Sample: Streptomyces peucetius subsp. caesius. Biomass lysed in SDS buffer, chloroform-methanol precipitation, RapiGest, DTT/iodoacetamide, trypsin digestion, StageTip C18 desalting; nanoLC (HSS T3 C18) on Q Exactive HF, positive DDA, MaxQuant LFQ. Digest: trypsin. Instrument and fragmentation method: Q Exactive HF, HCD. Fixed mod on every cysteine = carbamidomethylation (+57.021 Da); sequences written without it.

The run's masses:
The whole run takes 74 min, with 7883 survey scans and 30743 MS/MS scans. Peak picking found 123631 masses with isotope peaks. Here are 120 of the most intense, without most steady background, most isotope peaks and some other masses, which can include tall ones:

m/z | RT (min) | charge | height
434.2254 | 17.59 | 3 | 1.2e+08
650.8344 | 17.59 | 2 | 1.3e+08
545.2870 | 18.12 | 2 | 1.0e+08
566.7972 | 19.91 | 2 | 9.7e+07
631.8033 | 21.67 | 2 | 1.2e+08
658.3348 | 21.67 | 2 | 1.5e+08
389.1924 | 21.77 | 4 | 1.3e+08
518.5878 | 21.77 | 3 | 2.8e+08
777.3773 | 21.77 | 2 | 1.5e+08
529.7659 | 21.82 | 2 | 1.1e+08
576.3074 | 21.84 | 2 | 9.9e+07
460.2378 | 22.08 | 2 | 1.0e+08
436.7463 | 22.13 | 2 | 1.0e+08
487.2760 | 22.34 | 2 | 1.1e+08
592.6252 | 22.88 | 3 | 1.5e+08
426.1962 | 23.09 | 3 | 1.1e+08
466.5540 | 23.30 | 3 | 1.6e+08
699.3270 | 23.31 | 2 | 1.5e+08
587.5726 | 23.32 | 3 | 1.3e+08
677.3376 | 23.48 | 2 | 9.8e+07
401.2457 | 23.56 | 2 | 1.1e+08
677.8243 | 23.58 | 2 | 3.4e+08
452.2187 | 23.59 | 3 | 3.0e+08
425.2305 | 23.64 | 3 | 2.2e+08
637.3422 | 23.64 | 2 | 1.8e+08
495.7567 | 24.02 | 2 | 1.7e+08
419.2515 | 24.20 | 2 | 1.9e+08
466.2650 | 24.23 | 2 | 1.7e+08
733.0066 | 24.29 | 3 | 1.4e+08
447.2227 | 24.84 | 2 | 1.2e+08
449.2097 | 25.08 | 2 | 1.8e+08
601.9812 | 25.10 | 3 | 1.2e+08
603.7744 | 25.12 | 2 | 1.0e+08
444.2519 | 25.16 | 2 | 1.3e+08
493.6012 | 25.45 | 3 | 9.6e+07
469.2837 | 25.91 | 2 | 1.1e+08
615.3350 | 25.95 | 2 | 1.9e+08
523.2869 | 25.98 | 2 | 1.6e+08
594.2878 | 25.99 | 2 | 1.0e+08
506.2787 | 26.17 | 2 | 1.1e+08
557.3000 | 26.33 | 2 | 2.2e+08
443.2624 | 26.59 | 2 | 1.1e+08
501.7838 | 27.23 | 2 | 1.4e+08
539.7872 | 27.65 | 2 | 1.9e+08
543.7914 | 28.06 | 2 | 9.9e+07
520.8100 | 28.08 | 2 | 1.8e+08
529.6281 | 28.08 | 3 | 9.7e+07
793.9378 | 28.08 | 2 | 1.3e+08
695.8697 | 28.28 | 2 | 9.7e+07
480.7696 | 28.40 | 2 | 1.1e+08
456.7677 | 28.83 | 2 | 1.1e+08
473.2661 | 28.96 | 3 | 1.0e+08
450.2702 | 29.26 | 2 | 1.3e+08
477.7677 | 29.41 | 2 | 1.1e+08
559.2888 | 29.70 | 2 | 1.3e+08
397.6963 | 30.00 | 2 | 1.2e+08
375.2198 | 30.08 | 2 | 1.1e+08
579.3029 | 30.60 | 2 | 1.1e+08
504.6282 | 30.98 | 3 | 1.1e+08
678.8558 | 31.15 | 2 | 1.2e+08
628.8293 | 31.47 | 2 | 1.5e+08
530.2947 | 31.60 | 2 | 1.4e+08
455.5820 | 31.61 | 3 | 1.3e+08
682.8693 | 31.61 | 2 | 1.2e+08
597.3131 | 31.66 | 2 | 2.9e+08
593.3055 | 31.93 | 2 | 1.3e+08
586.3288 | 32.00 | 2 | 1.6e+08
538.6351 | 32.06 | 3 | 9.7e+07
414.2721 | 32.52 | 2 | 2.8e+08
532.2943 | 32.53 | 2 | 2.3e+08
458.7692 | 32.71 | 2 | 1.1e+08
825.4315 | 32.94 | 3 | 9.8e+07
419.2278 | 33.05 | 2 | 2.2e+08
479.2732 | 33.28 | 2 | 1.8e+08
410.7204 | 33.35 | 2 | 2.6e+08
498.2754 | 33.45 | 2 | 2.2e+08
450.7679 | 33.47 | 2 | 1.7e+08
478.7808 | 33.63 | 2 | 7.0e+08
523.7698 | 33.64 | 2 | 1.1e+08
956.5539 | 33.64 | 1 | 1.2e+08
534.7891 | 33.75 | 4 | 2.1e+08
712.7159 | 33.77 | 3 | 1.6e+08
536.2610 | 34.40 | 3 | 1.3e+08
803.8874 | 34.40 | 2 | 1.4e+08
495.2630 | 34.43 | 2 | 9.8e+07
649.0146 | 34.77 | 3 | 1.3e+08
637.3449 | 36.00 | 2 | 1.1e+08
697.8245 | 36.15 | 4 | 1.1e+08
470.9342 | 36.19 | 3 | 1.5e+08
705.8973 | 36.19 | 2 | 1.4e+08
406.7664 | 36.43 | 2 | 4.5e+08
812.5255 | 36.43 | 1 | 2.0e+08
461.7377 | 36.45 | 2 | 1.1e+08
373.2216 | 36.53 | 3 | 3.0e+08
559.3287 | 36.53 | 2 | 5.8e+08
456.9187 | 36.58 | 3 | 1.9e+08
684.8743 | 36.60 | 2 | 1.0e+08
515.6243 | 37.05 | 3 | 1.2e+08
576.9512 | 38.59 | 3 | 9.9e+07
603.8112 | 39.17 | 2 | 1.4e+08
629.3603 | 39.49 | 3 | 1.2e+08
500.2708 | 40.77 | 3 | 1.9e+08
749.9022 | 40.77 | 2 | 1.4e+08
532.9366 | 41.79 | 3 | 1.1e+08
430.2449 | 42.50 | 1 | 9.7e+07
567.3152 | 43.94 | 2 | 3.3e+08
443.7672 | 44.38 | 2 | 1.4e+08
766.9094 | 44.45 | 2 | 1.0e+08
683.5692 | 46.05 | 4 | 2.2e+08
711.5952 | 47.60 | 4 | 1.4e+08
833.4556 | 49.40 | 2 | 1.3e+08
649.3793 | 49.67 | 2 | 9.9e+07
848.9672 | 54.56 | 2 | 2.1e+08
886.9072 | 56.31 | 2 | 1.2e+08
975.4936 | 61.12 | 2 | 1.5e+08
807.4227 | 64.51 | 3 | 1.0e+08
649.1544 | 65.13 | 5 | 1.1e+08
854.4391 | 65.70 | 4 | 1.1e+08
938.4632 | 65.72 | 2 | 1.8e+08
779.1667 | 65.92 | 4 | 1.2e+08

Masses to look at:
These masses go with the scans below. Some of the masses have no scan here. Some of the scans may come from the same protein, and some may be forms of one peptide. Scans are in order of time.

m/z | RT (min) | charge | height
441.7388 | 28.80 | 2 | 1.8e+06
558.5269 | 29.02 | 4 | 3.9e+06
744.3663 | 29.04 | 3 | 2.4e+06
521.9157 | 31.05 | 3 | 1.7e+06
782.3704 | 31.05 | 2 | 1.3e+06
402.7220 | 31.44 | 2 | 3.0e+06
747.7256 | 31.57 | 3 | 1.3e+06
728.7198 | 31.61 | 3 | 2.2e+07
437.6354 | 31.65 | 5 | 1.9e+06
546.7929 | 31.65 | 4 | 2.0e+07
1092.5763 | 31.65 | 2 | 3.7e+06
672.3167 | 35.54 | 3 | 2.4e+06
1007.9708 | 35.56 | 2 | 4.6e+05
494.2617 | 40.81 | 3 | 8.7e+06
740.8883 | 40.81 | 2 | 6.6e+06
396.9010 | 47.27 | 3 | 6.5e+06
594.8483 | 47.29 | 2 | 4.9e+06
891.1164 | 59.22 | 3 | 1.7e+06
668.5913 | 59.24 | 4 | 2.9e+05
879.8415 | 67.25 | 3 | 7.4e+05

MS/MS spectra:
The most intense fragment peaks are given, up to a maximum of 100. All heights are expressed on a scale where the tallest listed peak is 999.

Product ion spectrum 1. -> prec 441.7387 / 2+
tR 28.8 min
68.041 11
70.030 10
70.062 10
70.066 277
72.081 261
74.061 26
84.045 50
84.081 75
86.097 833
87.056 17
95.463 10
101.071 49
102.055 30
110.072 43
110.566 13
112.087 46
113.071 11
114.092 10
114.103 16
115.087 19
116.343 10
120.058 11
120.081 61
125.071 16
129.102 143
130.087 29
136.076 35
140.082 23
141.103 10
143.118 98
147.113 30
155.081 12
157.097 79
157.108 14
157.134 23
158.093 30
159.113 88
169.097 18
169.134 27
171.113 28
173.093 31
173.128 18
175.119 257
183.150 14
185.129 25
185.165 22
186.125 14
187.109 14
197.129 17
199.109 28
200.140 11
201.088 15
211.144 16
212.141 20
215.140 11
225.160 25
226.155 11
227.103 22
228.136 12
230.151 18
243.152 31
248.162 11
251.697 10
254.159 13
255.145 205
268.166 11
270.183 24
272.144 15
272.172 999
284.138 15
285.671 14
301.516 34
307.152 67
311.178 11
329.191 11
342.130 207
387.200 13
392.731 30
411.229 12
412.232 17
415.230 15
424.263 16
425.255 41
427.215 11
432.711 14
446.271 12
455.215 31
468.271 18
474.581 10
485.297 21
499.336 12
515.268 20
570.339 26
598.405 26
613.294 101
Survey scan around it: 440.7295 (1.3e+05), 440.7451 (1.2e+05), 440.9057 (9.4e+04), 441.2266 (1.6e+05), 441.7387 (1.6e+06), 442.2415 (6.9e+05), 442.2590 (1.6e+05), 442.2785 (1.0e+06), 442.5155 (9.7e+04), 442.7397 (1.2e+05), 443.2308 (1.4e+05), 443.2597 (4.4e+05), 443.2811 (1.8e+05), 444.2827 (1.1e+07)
Peaks accounted for:
ion	m/z
y1 +R	175.119
y2 +P	272.172
y3 +D	387.200
y5 +PE	613.294
y5 2+	307.152
b2 +VG	157.097
b3 +L	270.183
y1-H2O	157.108
y1-NH3	158.093
y2-NH3	255.145
a2	129.102
internal GL-CO	143.118
internal GL	171.113
internal LP-CO	183.150
internal PE-CO	199.109
internal LP	211.144
internal PE	227.103
internal GLP	268.166
internal PED	342.130
internal LPED	455.215
imm P	70.066
imm V	72.081
imm E-H2O	84.045
imm L/I	86.097
imm E	102.055
imm R-NH3	112.087
Suggested sequence: VGLPEDPR
Assignment confidence: 85%
Runners-up: something else, probability 15%

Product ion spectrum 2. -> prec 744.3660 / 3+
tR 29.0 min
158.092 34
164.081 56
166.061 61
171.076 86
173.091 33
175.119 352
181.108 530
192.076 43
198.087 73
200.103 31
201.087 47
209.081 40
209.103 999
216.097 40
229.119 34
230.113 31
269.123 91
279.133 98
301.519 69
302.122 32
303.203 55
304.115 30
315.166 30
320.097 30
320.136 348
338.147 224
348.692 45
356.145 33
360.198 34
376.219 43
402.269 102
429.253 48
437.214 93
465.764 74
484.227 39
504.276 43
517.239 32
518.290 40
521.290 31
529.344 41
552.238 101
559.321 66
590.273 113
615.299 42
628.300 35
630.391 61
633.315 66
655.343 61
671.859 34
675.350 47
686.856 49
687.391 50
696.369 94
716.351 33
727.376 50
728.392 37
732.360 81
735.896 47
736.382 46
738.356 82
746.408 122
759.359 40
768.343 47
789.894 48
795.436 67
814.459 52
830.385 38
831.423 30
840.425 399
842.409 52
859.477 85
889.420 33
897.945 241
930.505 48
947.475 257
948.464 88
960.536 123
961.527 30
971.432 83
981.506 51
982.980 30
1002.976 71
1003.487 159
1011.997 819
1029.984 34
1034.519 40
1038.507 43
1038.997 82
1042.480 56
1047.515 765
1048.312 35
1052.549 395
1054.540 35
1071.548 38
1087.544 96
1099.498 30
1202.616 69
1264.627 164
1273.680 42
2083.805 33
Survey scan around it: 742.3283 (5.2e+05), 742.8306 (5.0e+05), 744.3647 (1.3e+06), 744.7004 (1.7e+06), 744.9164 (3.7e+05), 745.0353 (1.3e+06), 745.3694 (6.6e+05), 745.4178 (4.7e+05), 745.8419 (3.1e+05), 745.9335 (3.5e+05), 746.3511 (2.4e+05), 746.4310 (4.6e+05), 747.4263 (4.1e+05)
Peaks accounted for:
ion	m/z
y1 +R	175.119
y5	559.321
y6 +H	696.369
y6 2+	348.692
y7 +V	795.436
y9 +GE	981.506
y10 +A	1052.549
y12 +PD	1264.627
y15 2+ +SAR	789.894
y16 2+ +T	840.425
y17 2+ +D	897.945
y18 2+ +V	947.475
y19 2+ +E	1011.997
y20 2+ +A	1047.515
b2 +HA	209.103
b3 +E	338.147
b4 +V	437.214
b5 +D	552.238
b9 2+	484.227
b11 2+ +PD	590.273
b15 2+	768.343
y1-NH3	158.092
y10-H2O	1034.519
y16-H2O 2+	831.423
y17-NH3 2+	889.420
y19-H2O 2+	1002.976
y19-NH3 2+	1003.487
y20-H2O 2+	1038.507
y20-NH3 2+	1038.997
b3-H2O	320.136
b15-H2O 2+	759.359
a2	181.108
precursor-H2O 3+	738.356
internal AE-CO	173.091
internal AE	201.087
internal EV	229.119
internal DTS	304.115
Suggested sequence: HAEVDTSARPDAGEVHALAER
Assignment confidence: 99%

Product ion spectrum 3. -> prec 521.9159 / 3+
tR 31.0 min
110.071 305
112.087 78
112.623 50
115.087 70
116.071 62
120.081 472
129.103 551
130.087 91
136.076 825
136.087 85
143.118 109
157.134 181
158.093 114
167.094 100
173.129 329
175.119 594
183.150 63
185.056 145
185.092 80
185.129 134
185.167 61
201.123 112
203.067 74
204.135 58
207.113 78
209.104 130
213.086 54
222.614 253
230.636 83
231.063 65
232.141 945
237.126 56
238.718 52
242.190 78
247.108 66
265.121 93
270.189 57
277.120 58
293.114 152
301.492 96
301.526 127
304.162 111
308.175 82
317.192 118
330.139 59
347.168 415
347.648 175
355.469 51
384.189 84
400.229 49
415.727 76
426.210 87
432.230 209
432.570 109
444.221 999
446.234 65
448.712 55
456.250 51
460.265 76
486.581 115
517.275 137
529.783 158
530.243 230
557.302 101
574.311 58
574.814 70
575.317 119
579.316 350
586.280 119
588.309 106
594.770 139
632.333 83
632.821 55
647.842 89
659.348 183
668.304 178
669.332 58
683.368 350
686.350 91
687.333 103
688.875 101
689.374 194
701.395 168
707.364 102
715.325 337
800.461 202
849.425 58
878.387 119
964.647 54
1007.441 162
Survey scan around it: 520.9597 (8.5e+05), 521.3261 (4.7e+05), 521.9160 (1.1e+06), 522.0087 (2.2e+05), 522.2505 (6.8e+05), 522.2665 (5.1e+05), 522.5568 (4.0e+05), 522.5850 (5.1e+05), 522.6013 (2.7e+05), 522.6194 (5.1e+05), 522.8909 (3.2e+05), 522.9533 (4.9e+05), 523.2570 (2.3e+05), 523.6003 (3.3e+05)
Peaks accounted for:
ion	m/z
y1 +R	175.119
y2 +G	232.141
y3 +N[Deamidated]	347.168
y4 +P	444.221
y4 2+	222.614
y5 +L	557.302
y6 +E	686.350
y7 +Y	849.425
b6	586.280
b7 +E	715.325
b8 +Y	878.387
b9 +E	1007.441
y1-NH3	158.093
y3-NH3	330.139
y4-H2O	426.210
y6-NH3	669.332
a7	687.333
imm R-NH3	112.087
imm Y	136.076
Suggested sequence: KVGDDAEYELPN[Deamidated]GR
Assignment confidence: 99%

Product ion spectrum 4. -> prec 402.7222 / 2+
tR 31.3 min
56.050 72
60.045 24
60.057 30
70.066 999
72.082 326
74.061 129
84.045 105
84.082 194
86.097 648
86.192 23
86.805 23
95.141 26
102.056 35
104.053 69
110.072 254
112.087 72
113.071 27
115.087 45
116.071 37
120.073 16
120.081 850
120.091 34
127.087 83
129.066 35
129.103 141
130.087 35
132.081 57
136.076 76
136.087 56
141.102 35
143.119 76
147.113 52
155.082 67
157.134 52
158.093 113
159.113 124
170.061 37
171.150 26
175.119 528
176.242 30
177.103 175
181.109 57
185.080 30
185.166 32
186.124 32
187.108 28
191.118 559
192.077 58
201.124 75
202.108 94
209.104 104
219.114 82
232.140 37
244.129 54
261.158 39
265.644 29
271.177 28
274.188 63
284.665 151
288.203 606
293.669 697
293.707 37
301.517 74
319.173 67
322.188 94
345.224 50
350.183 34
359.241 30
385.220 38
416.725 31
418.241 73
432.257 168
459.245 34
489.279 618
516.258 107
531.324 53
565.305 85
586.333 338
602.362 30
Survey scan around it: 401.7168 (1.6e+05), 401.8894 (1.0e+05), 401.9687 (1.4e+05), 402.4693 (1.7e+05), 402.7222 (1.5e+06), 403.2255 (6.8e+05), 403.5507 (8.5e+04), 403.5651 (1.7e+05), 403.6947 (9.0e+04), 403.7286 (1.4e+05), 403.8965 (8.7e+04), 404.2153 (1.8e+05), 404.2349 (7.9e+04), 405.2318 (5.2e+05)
Peaks accounted for:
ion	m/z
y1 +R	175.119
y2 +L	288.203
y3 +G	345.224
y4 +S	432.257
y5 +G	489.279
y6 +P	586.333
y6 2+	293.669
b2 +AF	219.114
y1-NH3	158.093
y2-NH3	271.177
y6-H2O 2+	284.665
a2	191.118
internal PG-CO	127.087
internal PG	155.082
imm S	60.045
imm P	70.066
imm L/I	86.097
imm R-NH3	112.087
imm F	120.081
Suggested sequence: AFPGSGLR
Assignment confidence: 99%

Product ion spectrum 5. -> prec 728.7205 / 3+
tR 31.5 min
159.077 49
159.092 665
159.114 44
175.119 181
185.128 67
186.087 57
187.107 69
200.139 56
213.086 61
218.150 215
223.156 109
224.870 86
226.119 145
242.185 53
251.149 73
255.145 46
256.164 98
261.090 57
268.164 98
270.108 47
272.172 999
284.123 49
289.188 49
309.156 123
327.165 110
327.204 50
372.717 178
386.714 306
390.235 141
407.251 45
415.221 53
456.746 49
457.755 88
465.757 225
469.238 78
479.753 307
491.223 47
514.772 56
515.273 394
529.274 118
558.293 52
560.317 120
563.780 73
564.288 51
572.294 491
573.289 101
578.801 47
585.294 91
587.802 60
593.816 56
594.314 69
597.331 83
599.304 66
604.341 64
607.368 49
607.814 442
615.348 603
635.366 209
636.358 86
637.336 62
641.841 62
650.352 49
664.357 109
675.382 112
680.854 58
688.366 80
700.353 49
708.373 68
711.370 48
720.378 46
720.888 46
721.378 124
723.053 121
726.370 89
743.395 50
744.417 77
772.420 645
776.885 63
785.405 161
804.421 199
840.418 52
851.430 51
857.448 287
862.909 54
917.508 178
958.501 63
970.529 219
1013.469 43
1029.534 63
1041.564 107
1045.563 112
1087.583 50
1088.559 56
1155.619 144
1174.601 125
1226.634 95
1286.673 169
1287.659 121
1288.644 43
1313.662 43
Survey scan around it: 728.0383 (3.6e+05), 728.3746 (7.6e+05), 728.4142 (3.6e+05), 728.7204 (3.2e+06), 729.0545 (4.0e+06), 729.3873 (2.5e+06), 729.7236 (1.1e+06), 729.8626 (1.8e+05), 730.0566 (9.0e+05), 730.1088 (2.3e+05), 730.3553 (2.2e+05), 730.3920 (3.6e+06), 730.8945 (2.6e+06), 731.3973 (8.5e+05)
Peaks accounted for:
ion	m/z
y2 +AK	218.150
y3 +A	289.188
y4 +T	390.235
y6 +PQ	615.348
y7 +Q	743.395
y8 +N	857.448
y9 +L	970.529
y10 +A	1041.564
y11 +N	1155.619
y12 +A	1226.634
b2 +HI	251.149
b3 +R	407.251
b5 +VE	635.366
b6 +H	772.420
b6 2+	386.714
b7 +W	958.501
b7 2+	479.753
b8 +A	1029.534
b8 2+	515.273
b9 2+ +N	572.294
b10 2+ +A	607.814
b11 2+ +L	664.357
b12 2+ +N	721.378
b13 2+ +Q	785.405
y2-H2O	200.139
y4-NH3 2+	187.107
y6-H2O	597.331
y7-NH3	726.370
y8-NH3	840.418
b9-NH3 2+	563.780
b10-NH3 2+	599.304
b13-NH3 2+	776.885
a2	223.156
a5	607.368
precursor-NH3 3+	723.053
internal AL	185.128
internal AN	186.087
internal QP	226.119
internal PQT-H2O	309.156
internal PQT	327.165
internal PQTAA	469.238
imm W	159.092
Suggested sequence: HIRVEHWANALNQPQTAAK
Assignment confidence: 99%

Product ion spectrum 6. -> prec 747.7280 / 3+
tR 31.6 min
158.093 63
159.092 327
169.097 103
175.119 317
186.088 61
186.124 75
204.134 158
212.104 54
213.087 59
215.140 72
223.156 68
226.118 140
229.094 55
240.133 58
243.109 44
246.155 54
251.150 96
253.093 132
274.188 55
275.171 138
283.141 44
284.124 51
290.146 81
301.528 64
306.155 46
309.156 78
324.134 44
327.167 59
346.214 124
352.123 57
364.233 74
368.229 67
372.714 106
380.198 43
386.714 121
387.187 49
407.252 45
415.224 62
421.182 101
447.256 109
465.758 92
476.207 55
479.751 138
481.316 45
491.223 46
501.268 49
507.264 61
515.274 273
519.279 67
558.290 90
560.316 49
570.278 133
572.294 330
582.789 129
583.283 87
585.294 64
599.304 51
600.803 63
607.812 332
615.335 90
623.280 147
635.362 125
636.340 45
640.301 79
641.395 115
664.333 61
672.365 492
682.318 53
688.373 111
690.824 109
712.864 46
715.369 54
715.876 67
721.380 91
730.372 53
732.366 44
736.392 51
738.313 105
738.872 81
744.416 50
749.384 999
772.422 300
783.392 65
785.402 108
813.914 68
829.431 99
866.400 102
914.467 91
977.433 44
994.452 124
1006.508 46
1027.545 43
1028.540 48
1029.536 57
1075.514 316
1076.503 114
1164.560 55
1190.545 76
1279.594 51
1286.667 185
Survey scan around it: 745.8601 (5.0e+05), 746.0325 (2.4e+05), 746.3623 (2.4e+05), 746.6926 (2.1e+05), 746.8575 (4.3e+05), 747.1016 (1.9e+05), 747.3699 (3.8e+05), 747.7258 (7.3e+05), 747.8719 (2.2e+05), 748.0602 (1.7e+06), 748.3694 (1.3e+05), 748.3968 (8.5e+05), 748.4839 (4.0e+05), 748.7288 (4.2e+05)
Peaks accounted for: nothing assigned
Suggested sequence: no peptide assigned

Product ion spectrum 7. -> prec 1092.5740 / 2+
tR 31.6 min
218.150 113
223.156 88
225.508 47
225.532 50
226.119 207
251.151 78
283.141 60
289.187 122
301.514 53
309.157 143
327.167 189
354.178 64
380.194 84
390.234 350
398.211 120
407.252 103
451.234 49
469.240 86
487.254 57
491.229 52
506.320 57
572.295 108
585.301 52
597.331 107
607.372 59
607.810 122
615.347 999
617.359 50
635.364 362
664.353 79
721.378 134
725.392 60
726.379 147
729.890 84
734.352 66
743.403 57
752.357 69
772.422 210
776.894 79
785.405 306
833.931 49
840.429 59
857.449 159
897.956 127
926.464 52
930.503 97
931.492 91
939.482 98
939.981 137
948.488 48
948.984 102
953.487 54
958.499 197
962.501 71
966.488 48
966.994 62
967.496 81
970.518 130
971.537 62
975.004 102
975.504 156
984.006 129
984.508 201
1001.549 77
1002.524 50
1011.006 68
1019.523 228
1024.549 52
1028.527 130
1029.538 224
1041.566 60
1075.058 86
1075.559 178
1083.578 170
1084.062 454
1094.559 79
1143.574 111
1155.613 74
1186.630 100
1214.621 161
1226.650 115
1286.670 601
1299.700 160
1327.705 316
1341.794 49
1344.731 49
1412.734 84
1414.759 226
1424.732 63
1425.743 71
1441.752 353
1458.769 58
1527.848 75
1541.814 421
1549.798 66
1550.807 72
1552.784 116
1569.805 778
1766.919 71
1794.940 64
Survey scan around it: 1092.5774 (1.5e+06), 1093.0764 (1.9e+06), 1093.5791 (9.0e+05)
The same neutral mass as scan 5, at another charge and at about the same time. Shared peaks include scan 5's y3, y4, y6, y7, y8, y10, y11 and y12.
Peaks accounted for:
ion	m/z
y2 +AK	218.150
y3 +A	289.187
y4 +T	390.234
y6 +PQ	615.347
y7 +Q	743.403
y8 +N	857.449
y10 +AL	1041.566
y11 +N	1155.613
y12 +A	1226.650
y13 +W	1412.734
y14 +H	1549.798
y17 2+ +RVE	967.496
b2 +HI	251.151
b3 +R	407.252
b4 +V	506.320
b5 +E	635.364
b6 +H	772.422
b7 +W	958.499
b8 +A	1029.538
b9 +N	1143.574
b9 2+	572.295
b10 +A	1214.621
b10 2+	607.810
b11 +L	1327.705
b11 2+	664.353
b12 +N	1441.752
b12 2+	721.378
b13 +Q	1569.805
b13 2+	785.405
b14 2+ +P	833.931
b15 2+ +Q	897.956
b16 2+ +T	948.488
b17 2+ +A	984.006
b18 2+ +A	1019.523
y6-H2O	597.331
y7-H2O	725.392
y7-NH3	726.379
y8-NH3	840.429
y10-NH3	1024.549
b5-H2O	617.359
b12-NH3	1424.732
b13-NH3	1552.784
b13-NH3 2+	776.894
b16-H2O 2+	939.482
b16-NH3 2+	939.981
b17-H2O 2+	975.004
b18-NH3 2+	1011.006
a2	223.156
a5	607.372
a7	930.503
a8	1001.549
a10	1186.630
a11	1299.700
a13	1541.814
precursor-H2O 2+	1083.578
precursor-NH3 2+	1084.062
internal QP	226.119
internal PQT-H2O	309.157
internal PQT	327.167
internal QPQ	354.178
internal PQTAA	469.240
b16 2+ iso1	948.984
b17-H2O 2+ iso1	975.504
b17 2+ iso1	984.508
b12-NH3 iso1	1425.743
y14 iso1	1550.807
Suggested sequence: HIRVEHWANALNQPQTAAK
Assignment confidence: 99%

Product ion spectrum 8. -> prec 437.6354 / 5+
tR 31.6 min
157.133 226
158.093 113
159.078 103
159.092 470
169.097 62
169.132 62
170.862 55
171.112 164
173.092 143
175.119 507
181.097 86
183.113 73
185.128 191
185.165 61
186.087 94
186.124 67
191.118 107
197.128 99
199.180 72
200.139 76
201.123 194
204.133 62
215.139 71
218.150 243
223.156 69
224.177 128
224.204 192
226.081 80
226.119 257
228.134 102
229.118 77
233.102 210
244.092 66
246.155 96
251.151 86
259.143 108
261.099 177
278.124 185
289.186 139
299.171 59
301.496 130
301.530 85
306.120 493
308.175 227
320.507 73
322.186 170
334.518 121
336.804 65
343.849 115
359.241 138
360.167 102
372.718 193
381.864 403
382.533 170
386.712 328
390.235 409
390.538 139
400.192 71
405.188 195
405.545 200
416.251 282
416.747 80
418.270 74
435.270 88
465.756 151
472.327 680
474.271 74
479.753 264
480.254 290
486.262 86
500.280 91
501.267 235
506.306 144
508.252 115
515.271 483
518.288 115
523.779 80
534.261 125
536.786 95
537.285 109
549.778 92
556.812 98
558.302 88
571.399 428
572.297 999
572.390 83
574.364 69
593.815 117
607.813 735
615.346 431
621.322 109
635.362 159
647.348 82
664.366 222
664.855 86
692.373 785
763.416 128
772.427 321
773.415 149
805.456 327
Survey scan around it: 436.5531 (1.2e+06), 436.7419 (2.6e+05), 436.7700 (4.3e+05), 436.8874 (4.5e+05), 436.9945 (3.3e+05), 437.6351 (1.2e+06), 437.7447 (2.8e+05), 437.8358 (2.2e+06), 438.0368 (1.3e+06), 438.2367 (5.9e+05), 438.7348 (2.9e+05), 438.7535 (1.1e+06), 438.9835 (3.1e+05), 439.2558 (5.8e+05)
Same neutral mass as scan 5, at another charge and at about the same time. The peaks in common include scan 5's b8 2+, b9 2+, b10 2+, b11 2+, y2, y3, y4 and y6.
Peaks accounted for:
ion	m/z
y2 +AK	218.150
y3 +A	289.186
y4 +T	390.235
y5 +Q	518.288
y6 +P	615.346
y6 2+	308.175
b2 +HI	251.151
b5 +RVE	635.362
b6 +H	772.427
b6 2+	386.712
b7 2+ +W	479.753
b8 2+ +A	515.271
b8 3+	343.849
b9 2+ +N	572.297
b9 3+	381.864
b10 2+ +A	607.813
b10 3+	405.545
b11 2+ +L	664.366
y2-H2O	200.139
y2-NH3	201.123
y5-H2O	500.280
y5-NH3	501.267
y6-H2O 2+	299.171
a2	223.156
imm W	159.092
b7 2+ iso1	480.254
Suggested sequence: HIRVEHWANALNQPQTAAK
Assignment confidence: 99%

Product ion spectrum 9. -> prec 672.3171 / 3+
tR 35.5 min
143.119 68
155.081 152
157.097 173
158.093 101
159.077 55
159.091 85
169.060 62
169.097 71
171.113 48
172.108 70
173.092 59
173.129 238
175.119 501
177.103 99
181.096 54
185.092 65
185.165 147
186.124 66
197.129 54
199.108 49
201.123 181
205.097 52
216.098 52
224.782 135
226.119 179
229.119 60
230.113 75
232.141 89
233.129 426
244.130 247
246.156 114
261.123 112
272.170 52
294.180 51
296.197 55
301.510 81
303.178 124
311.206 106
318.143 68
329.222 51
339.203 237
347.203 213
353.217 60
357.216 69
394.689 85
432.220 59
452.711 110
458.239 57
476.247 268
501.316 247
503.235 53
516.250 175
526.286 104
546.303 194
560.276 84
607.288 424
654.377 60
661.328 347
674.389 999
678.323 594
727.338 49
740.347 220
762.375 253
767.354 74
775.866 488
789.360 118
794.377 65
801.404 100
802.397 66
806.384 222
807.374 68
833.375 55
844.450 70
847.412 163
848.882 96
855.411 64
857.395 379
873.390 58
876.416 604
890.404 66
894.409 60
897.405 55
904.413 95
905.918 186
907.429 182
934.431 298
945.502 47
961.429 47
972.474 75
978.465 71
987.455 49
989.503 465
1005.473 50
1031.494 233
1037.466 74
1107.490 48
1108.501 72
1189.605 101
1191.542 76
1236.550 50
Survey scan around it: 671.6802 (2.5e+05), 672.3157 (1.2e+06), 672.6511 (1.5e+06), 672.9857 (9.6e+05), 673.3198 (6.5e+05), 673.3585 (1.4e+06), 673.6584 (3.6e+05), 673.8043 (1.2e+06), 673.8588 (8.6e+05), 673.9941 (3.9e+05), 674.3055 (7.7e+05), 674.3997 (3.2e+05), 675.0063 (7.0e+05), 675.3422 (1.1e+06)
Peaks accounted for:
ion	m/z
y1 +R	175.119
y2 +A	246.156
y3 +T	347.203
y4 +E	476.247
y5 +M	607.288
y6 +A	678.323
y7 +Q	806.384
y8 +T	907.429
y9 +A	978.465
y11 +EE	1236.550
y13 2+ +SR	740.347
y14 2+ +A	775.866
y15 2+ +Y	857.395
y16 2+ +P	905.918
y17 2+ +G	934.431
b2 +FG	205.097
b9	1037.466
b10 +A	1108.501
y1-NH3	158.093
y4-H2O	458.239
y4-NH3 2+	230.113
y7-NH3	789.360
y7-H2O 2+	394.689
y9-NH3	961.429
y14-NH3 2+	767.354
y15-NH3 2+	848.882
y16-NH3 2+	897.405
b8-H2O	890.404
b11-H2O	1191.542
a2	177.103
internal GPY	318.143
Suggested sequence: FGPYASREEATQAMETAR
Assignment confidence: 99%

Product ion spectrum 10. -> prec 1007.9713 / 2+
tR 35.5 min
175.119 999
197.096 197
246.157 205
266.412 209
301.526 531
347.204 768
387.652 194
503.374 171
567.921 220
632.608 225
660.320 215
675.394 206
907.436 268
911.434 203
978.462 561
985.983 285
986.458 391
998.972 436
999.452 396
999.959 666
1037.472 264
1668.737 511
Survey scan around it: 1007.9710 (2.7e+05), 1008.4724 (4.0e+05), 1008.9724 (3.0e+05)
The same neutral mass as scan 9, in a different charge state and at about the same time. The peaks in common include that scan's b9, y1, y2, y3, y8 and y9.
Peaks accounted for:
ion	m/z
y1 +R	175.119
y2 +A	246.157
y3 +T	347.204
y8	907.436
y9 +A	978.462
b9	1037.472
b15	1668.737
y6-H2O	660.320
precursor-H2O 2+	998.972
precursor-NH3 2+	999.452
precursor-NH3 2+ iso1	999.959
Suggested sequence: FGPYASREEATQAMETAR
Assignment confidence: 90%

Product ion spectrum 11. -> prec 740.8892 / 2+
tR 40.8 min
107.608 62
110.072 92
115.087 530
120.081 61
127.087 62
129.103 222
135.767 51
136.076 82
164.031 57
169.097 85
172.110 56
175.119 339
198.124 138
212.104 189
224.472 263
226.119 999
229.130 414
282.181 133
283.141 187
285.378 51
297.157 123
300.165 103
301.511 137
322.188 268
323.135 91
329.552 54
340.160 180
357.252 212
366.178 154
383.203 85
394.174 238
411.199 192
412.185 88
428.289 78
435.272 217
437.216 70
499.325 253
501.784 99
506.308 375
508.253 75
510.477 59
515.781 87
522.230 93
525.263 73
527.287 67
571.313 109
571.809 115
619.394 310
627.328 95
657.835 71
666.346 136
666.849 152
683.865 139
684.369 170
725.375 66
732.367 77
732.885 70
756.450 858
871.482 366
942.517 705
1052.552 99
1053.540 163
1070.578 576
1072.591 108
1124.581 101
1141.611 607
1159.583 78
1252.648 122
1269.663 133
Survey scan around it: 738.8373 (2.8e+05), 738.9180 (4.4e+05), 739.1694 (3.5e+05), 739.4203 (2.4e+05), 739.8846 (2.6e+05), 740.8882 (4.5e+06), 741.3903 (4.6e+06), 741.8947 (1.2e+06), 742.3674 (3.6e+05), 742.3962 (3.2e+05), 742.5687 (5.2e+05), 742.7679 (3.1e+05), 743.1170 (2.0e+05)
Peaks accounted for:
ion	m/z
y1 +R	175.119
y2 +F	322.188
y3 +L	435.272
y4 +A	506.308
y5 +L	619.394
y6 +H	756.450
y7 +D	871.482
y8 +A	942.517
y9 +Q	1070.578
y10 +A	1141.611
y10 2+	571.313
y11 +Q	1269.663
y12 2+ +P	683.865
b3 +GGP	212.104
b4 +Q	340.160
b5 +A	411.199
b12	1159.583
y9-H2O	1052.552
y9-NH3	1053.540
y10-NH3	1124.581
y11-NH3	1252.648
b4-NH3	323.135
b5-NH3	394.174
b6-NH3	522.230
a5	383.203
precursor-NH3 2+	732.367
internal PQ-CO	198.124
internal PQ	226.119
internal GPQ	283.141
internal PQA	297.157
internal DHL	366.178
internal ADHL	437.216
imm H	110.072
imm F	120.081
y10 2+ iso1	571.809
y12 2+ iso1	684.369
Suggested sequence: GGPQAQADHLALFR
Assignment confidence: 99%

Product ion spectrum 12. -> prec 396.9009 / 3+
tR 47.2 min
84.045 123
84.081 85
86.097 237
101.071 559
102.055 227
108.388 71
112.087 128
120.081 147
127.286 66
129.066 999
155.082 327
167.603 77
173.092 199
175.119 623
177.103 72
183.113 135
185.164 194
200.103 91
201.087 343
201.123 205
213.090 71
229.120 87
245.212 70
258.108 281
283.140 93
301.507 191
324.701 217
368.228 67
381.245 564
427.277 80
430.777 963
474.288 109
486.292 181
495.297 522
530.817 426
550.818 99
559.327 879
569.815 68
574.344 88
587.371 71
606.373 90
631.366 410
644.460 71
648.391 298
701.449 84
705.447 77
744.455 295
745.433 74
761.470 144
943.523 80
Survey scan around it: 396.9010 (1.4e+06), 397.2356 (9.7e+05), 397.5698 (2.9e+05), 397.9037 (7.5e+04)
Peaks accounted for:
ion	m/z
y1 +R	175.119
y5	648.391
y5 2+	324.701
y6 2+ +L	381.245
y7 2+ +V	430.777
y8 2+ +E	495.297
y9 2+ +A	530.817
y10 2+ +G	559.327
b2 +AG	129.066
b3 +A	200.103
y3-NH3	427.277
y4-NH3	574.344
y5-NH3	631.366
y6-NH3	744.455
y8-H2O 2+	486.292
y10-NH3 2+	550.818
a2	101.071
internal AE-CO	173.092
internal AE	201.087
internal EV-CO	201.123
internal EV	229.120
internal GAE	258.108
imm E-H2O	84.045
imm L/I	86.097
imm E	102.055
imm R-NH3	112.087
imm F	120.081
Suggested sequence: AGAEVLGFLRR
Assignment confidence: 99%

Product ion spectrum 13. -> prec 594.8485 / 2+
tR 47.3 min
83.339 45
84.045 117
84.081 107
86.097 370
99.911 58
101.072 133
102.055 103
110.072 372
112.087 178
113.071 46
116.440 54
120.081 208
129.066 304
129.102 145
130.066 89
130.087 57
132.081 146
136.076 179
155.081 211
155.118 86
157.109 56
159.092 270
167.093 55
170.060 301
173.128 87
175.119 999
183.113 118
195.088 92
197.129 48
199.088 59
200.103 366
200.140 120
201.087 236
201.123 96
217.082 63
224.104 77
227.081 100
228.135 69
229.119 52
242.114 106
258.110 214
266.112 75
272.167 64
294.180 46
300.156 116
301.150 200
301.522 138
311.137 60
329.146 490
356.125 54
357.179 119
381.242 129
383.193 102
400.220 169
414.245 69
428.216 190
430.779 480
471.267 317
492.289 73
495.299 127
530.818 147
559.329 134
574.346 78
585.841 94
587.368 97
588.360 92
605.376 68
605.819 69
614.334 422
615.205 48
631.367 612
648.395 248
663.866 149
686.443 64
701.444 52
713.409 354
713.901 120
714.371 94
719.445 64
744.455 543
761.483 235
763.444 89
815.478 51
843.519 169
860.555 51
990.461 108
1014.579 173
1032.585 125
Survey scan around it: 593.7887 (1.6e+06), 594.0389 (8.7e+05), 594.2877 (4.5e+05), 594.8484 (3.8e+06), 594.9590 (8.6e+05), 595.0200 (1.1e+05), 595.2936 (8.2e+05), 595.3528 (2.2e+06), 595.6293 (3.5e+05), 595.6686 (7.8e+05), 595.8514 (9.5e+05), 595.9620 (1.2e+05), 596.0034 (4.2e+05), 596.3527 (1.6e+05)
The same neutral mass as scan 12, at another charge and at about the same time. Recurring here: scan 12's b3, y1, y5, y6 2+, y7 2+, y8 2+, y9 2+ and y10 2+.
Peaks accounted for:
ion	m/z
y1 +R	175.119
y5	648.395
y6 +L	761.483
y6 2+	381.242
y7 +V	860.555
y7 2+	430.779
y8 2+ +E	495.299
y9 2+ +A	530.818
y10 2+ +G	559.329
b2 +AG	129.066
b3 +A	200.103
b4 +E	329.146
b5 +V	428.216
b10	1014.579
y1-H2O	157.109
y4-NH3	574.346
y5-NH3	631.367
y6-NH3	744.455
y7-NH3	843.519
b4-H2O	311.137
a2	101.072
a4	301.150
a5	400.220
precursor-H2O 2+	585.841
internal AE	201.087
internal EV-CO	201.123
internal EV	229.119
internal GAE	258.110
internal AEV	300.156
internal GAEV	357.179
imm E-H2O	84.045
imm L/I	86.097
imm E	102.055
imm R-NH3	112.087
imm F	120.081
Suggested sequence: AGAEVLGFLRR
Assignment confidence: 99%

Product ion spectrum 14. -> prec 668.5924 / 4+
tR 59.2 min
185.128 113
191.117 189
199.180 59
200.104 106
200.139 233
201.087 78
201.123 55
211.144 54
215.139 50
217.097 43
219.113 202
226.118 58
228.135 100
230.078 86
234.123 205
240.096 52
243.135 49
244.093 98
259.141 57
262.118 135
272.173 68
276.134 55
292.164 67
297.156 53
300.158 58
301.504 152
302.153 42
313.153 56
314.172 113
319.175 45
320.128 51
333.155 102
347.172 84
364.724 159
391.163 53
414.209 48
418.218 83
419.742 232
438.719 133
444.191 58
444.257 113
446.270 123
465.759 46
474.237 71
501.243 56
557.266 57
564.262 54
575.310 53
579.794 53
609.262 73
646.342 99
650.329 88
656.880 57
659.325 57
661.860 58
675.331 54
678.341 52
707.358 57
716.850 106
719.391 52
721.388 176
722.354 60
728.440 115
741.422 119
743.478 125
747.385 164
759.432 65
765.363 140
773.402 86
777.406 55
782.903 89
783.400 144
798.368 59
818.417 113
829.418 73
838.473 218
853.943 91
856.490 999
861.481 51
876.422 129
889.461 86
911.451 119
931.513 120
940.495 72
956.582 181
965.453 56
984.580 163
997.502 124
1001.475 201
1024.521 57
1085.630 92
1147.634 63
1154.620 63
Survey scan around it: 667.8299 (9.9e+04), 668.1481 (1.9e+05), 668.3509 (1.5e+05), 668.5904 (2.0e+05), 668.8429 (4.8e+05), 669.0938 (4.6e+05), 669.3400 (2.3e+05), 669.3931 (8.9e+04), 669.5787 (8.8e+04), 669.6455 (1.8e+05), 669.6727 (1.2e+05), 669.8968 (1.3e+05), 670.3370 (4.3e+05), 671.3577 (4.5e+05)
Peaks accounted for:
ion	m/z
y4	446.270
y5 +E	575.310
y6 +A	646.342
y7 +L	759.432
y8 +P	856.490
y9 +K	984.580
y10 +Y	1147.634
y14 2+	747.385
y15 2+ +A	782.903
y16 2+ +A	818.417
y17 2+ +A	853.943
y18 2+ +A	889.461
b2 +FA	219.113
b3 +G	276.134
b4 +A	347.172
b6 +FD	609.262
b7 +L	722.354
y2-NH3	259.141
y7-H2O	741.422
y8-H2O	838.473
y8-H2O 2+	419.742
b9-H2O	876.422
a2	191.117
a4	319.175
internal AGA	200.104
internal AGD	244.093
internal LAE	314.172
internal GAFD	391.163
y15 2+ iso1	783.400
Suggested sequence: FAGAFDLATAAAAGDSSYKPLAEAVTR
Assignment confidence: 99%

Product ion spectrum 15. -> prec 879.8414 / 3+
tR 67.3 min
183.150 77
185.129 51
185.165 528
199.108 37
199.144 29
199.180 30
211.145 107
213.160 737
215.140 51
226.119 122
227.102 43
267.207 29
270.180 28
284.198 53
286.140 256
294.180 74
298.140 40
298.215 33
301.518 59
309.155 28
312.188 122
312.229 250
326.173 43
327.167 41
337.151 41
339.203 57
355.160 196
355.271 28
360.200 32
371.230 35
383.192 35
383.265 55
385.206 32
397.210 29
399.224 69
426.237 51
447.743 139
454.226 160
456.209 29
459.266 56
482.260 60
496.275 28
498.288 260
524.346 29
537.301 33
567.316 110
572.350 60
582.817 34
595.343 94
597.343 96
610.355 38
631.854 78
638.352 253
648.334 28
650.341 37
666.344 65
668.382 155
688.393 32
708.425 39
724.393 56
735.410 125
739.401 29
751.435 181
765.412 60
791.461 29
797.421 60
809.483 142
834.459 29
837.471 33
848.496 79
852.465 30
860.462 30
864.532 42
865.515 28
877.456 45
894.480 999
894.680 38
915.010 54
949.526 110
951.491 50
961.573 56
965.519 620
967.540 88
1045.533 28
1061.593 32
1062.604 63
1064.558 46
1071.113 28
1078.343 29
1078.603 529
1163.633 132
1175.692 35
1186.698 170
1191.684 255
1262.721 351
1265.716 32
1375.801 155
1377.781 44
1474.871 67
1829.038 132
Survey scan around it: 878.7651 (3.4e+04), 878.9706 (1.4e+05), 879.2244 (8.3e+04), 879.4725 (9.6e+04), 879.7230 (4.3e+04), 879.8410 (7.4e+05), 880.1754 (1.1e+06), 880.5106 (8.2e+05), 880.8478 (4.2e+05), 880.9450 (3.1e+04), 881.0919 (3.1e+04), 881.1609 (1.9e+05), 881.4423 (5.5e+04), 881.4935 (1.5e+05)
Peaks accounted for:
ion	m/z
y5	597.343
y6 +A	668.382
y7 +E	797.421
y7 2+	399.224
y8 +P	894.480
y8 2+	447.743
y9 +A	965.519
y10 +I	1078.603
y11 +I	1191.684
y12 2+ +A	631.854
y13 2+ +L	688.393
y14 +V	1474.871
y18	1829.038
y18 2+	915.010
b2 +LV	213.160
b3 +V	312.229
b4 +A	383.265
b5 +D	498.288
b6 +P	595.343
b7 +L	708.425
b8 +T	809.483
b12	1163.633
b13 +V	1262.721
b14 +L	1375.801
y8-NH3	877.456
y10-NH3	1061.593
b8-H2O	791.461
a2	185.165
a4	355.271
internal PL-CO	183.150
internal LA	185.129
internal TP	199.108
internal VV	199.144
internal PL	211.145
internal LT	215.140
internal PGA	226.119
internal PE	227.102
internal VVA	270.180
internal VLA	284.198
internal VAD	286.140
internal APE	298.140
internal LAI	298.215
internal DPL	326.173
internal TPGA	327.167
internal PGAE	355.160
internal VADP	383.192
internal VVAD	385.206
internal ADPL	397.210
internal PLTPGA	537.301
internal PGAEVL	567.316
Suggested sequence: LVVADPLTPGAEVLAIIAPEAVSVHR
Assignment confidence: 99%

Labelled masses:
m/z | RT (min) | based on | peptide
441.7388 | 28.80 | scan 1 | VGLPEDPR
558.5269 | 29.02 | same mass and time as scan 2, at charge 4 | HAEVDTSARPDAGEVHALAER
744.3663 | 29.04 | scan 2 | HAEVDTSARPDAGEVHALAER
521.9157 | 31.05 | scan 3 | KVGDDAEYELPN[Deamidated]GR
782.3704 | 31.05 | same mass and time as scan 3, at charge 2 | KVGDDAEYELPN[Deamidated]GR
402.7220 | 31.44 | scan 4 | AFPGSGLR
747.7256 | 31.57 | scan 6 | unknown
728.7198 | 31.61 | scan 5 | HIRVEHWANALNQPQTAAK
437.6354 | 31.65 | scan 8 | HIRVEHWANALNQPQTAAK
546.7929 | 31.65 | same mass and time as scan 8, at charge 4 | HIRVEHWANALNQPQTAAK
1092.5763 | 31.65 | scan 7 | HIRVEHWANALNQPQTAAK
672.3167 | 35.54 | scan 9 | FGPYASREEATQAMETAR
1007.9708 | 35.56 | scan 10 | FGPYASREEATQAMETAR
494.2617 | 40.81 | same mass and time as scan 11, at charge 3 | GGPQAQADHLALFR
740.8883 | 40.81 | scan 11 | GGPQAQADHLALFR
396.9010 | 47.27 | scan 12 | AGAEVLGFLRR
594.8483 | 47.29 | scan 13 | AGAEVLGFLRR
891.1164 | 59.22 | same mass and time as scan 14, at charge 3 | FAGAFDLATAAAAGDSSYKPLAEAVTR
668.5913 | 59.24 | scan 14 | FAGAFDLATAAAAGDSSYKPLAEAVTR
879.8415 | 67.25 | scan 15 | LVVADPLTPGAEVLAIIAPEAVSVHR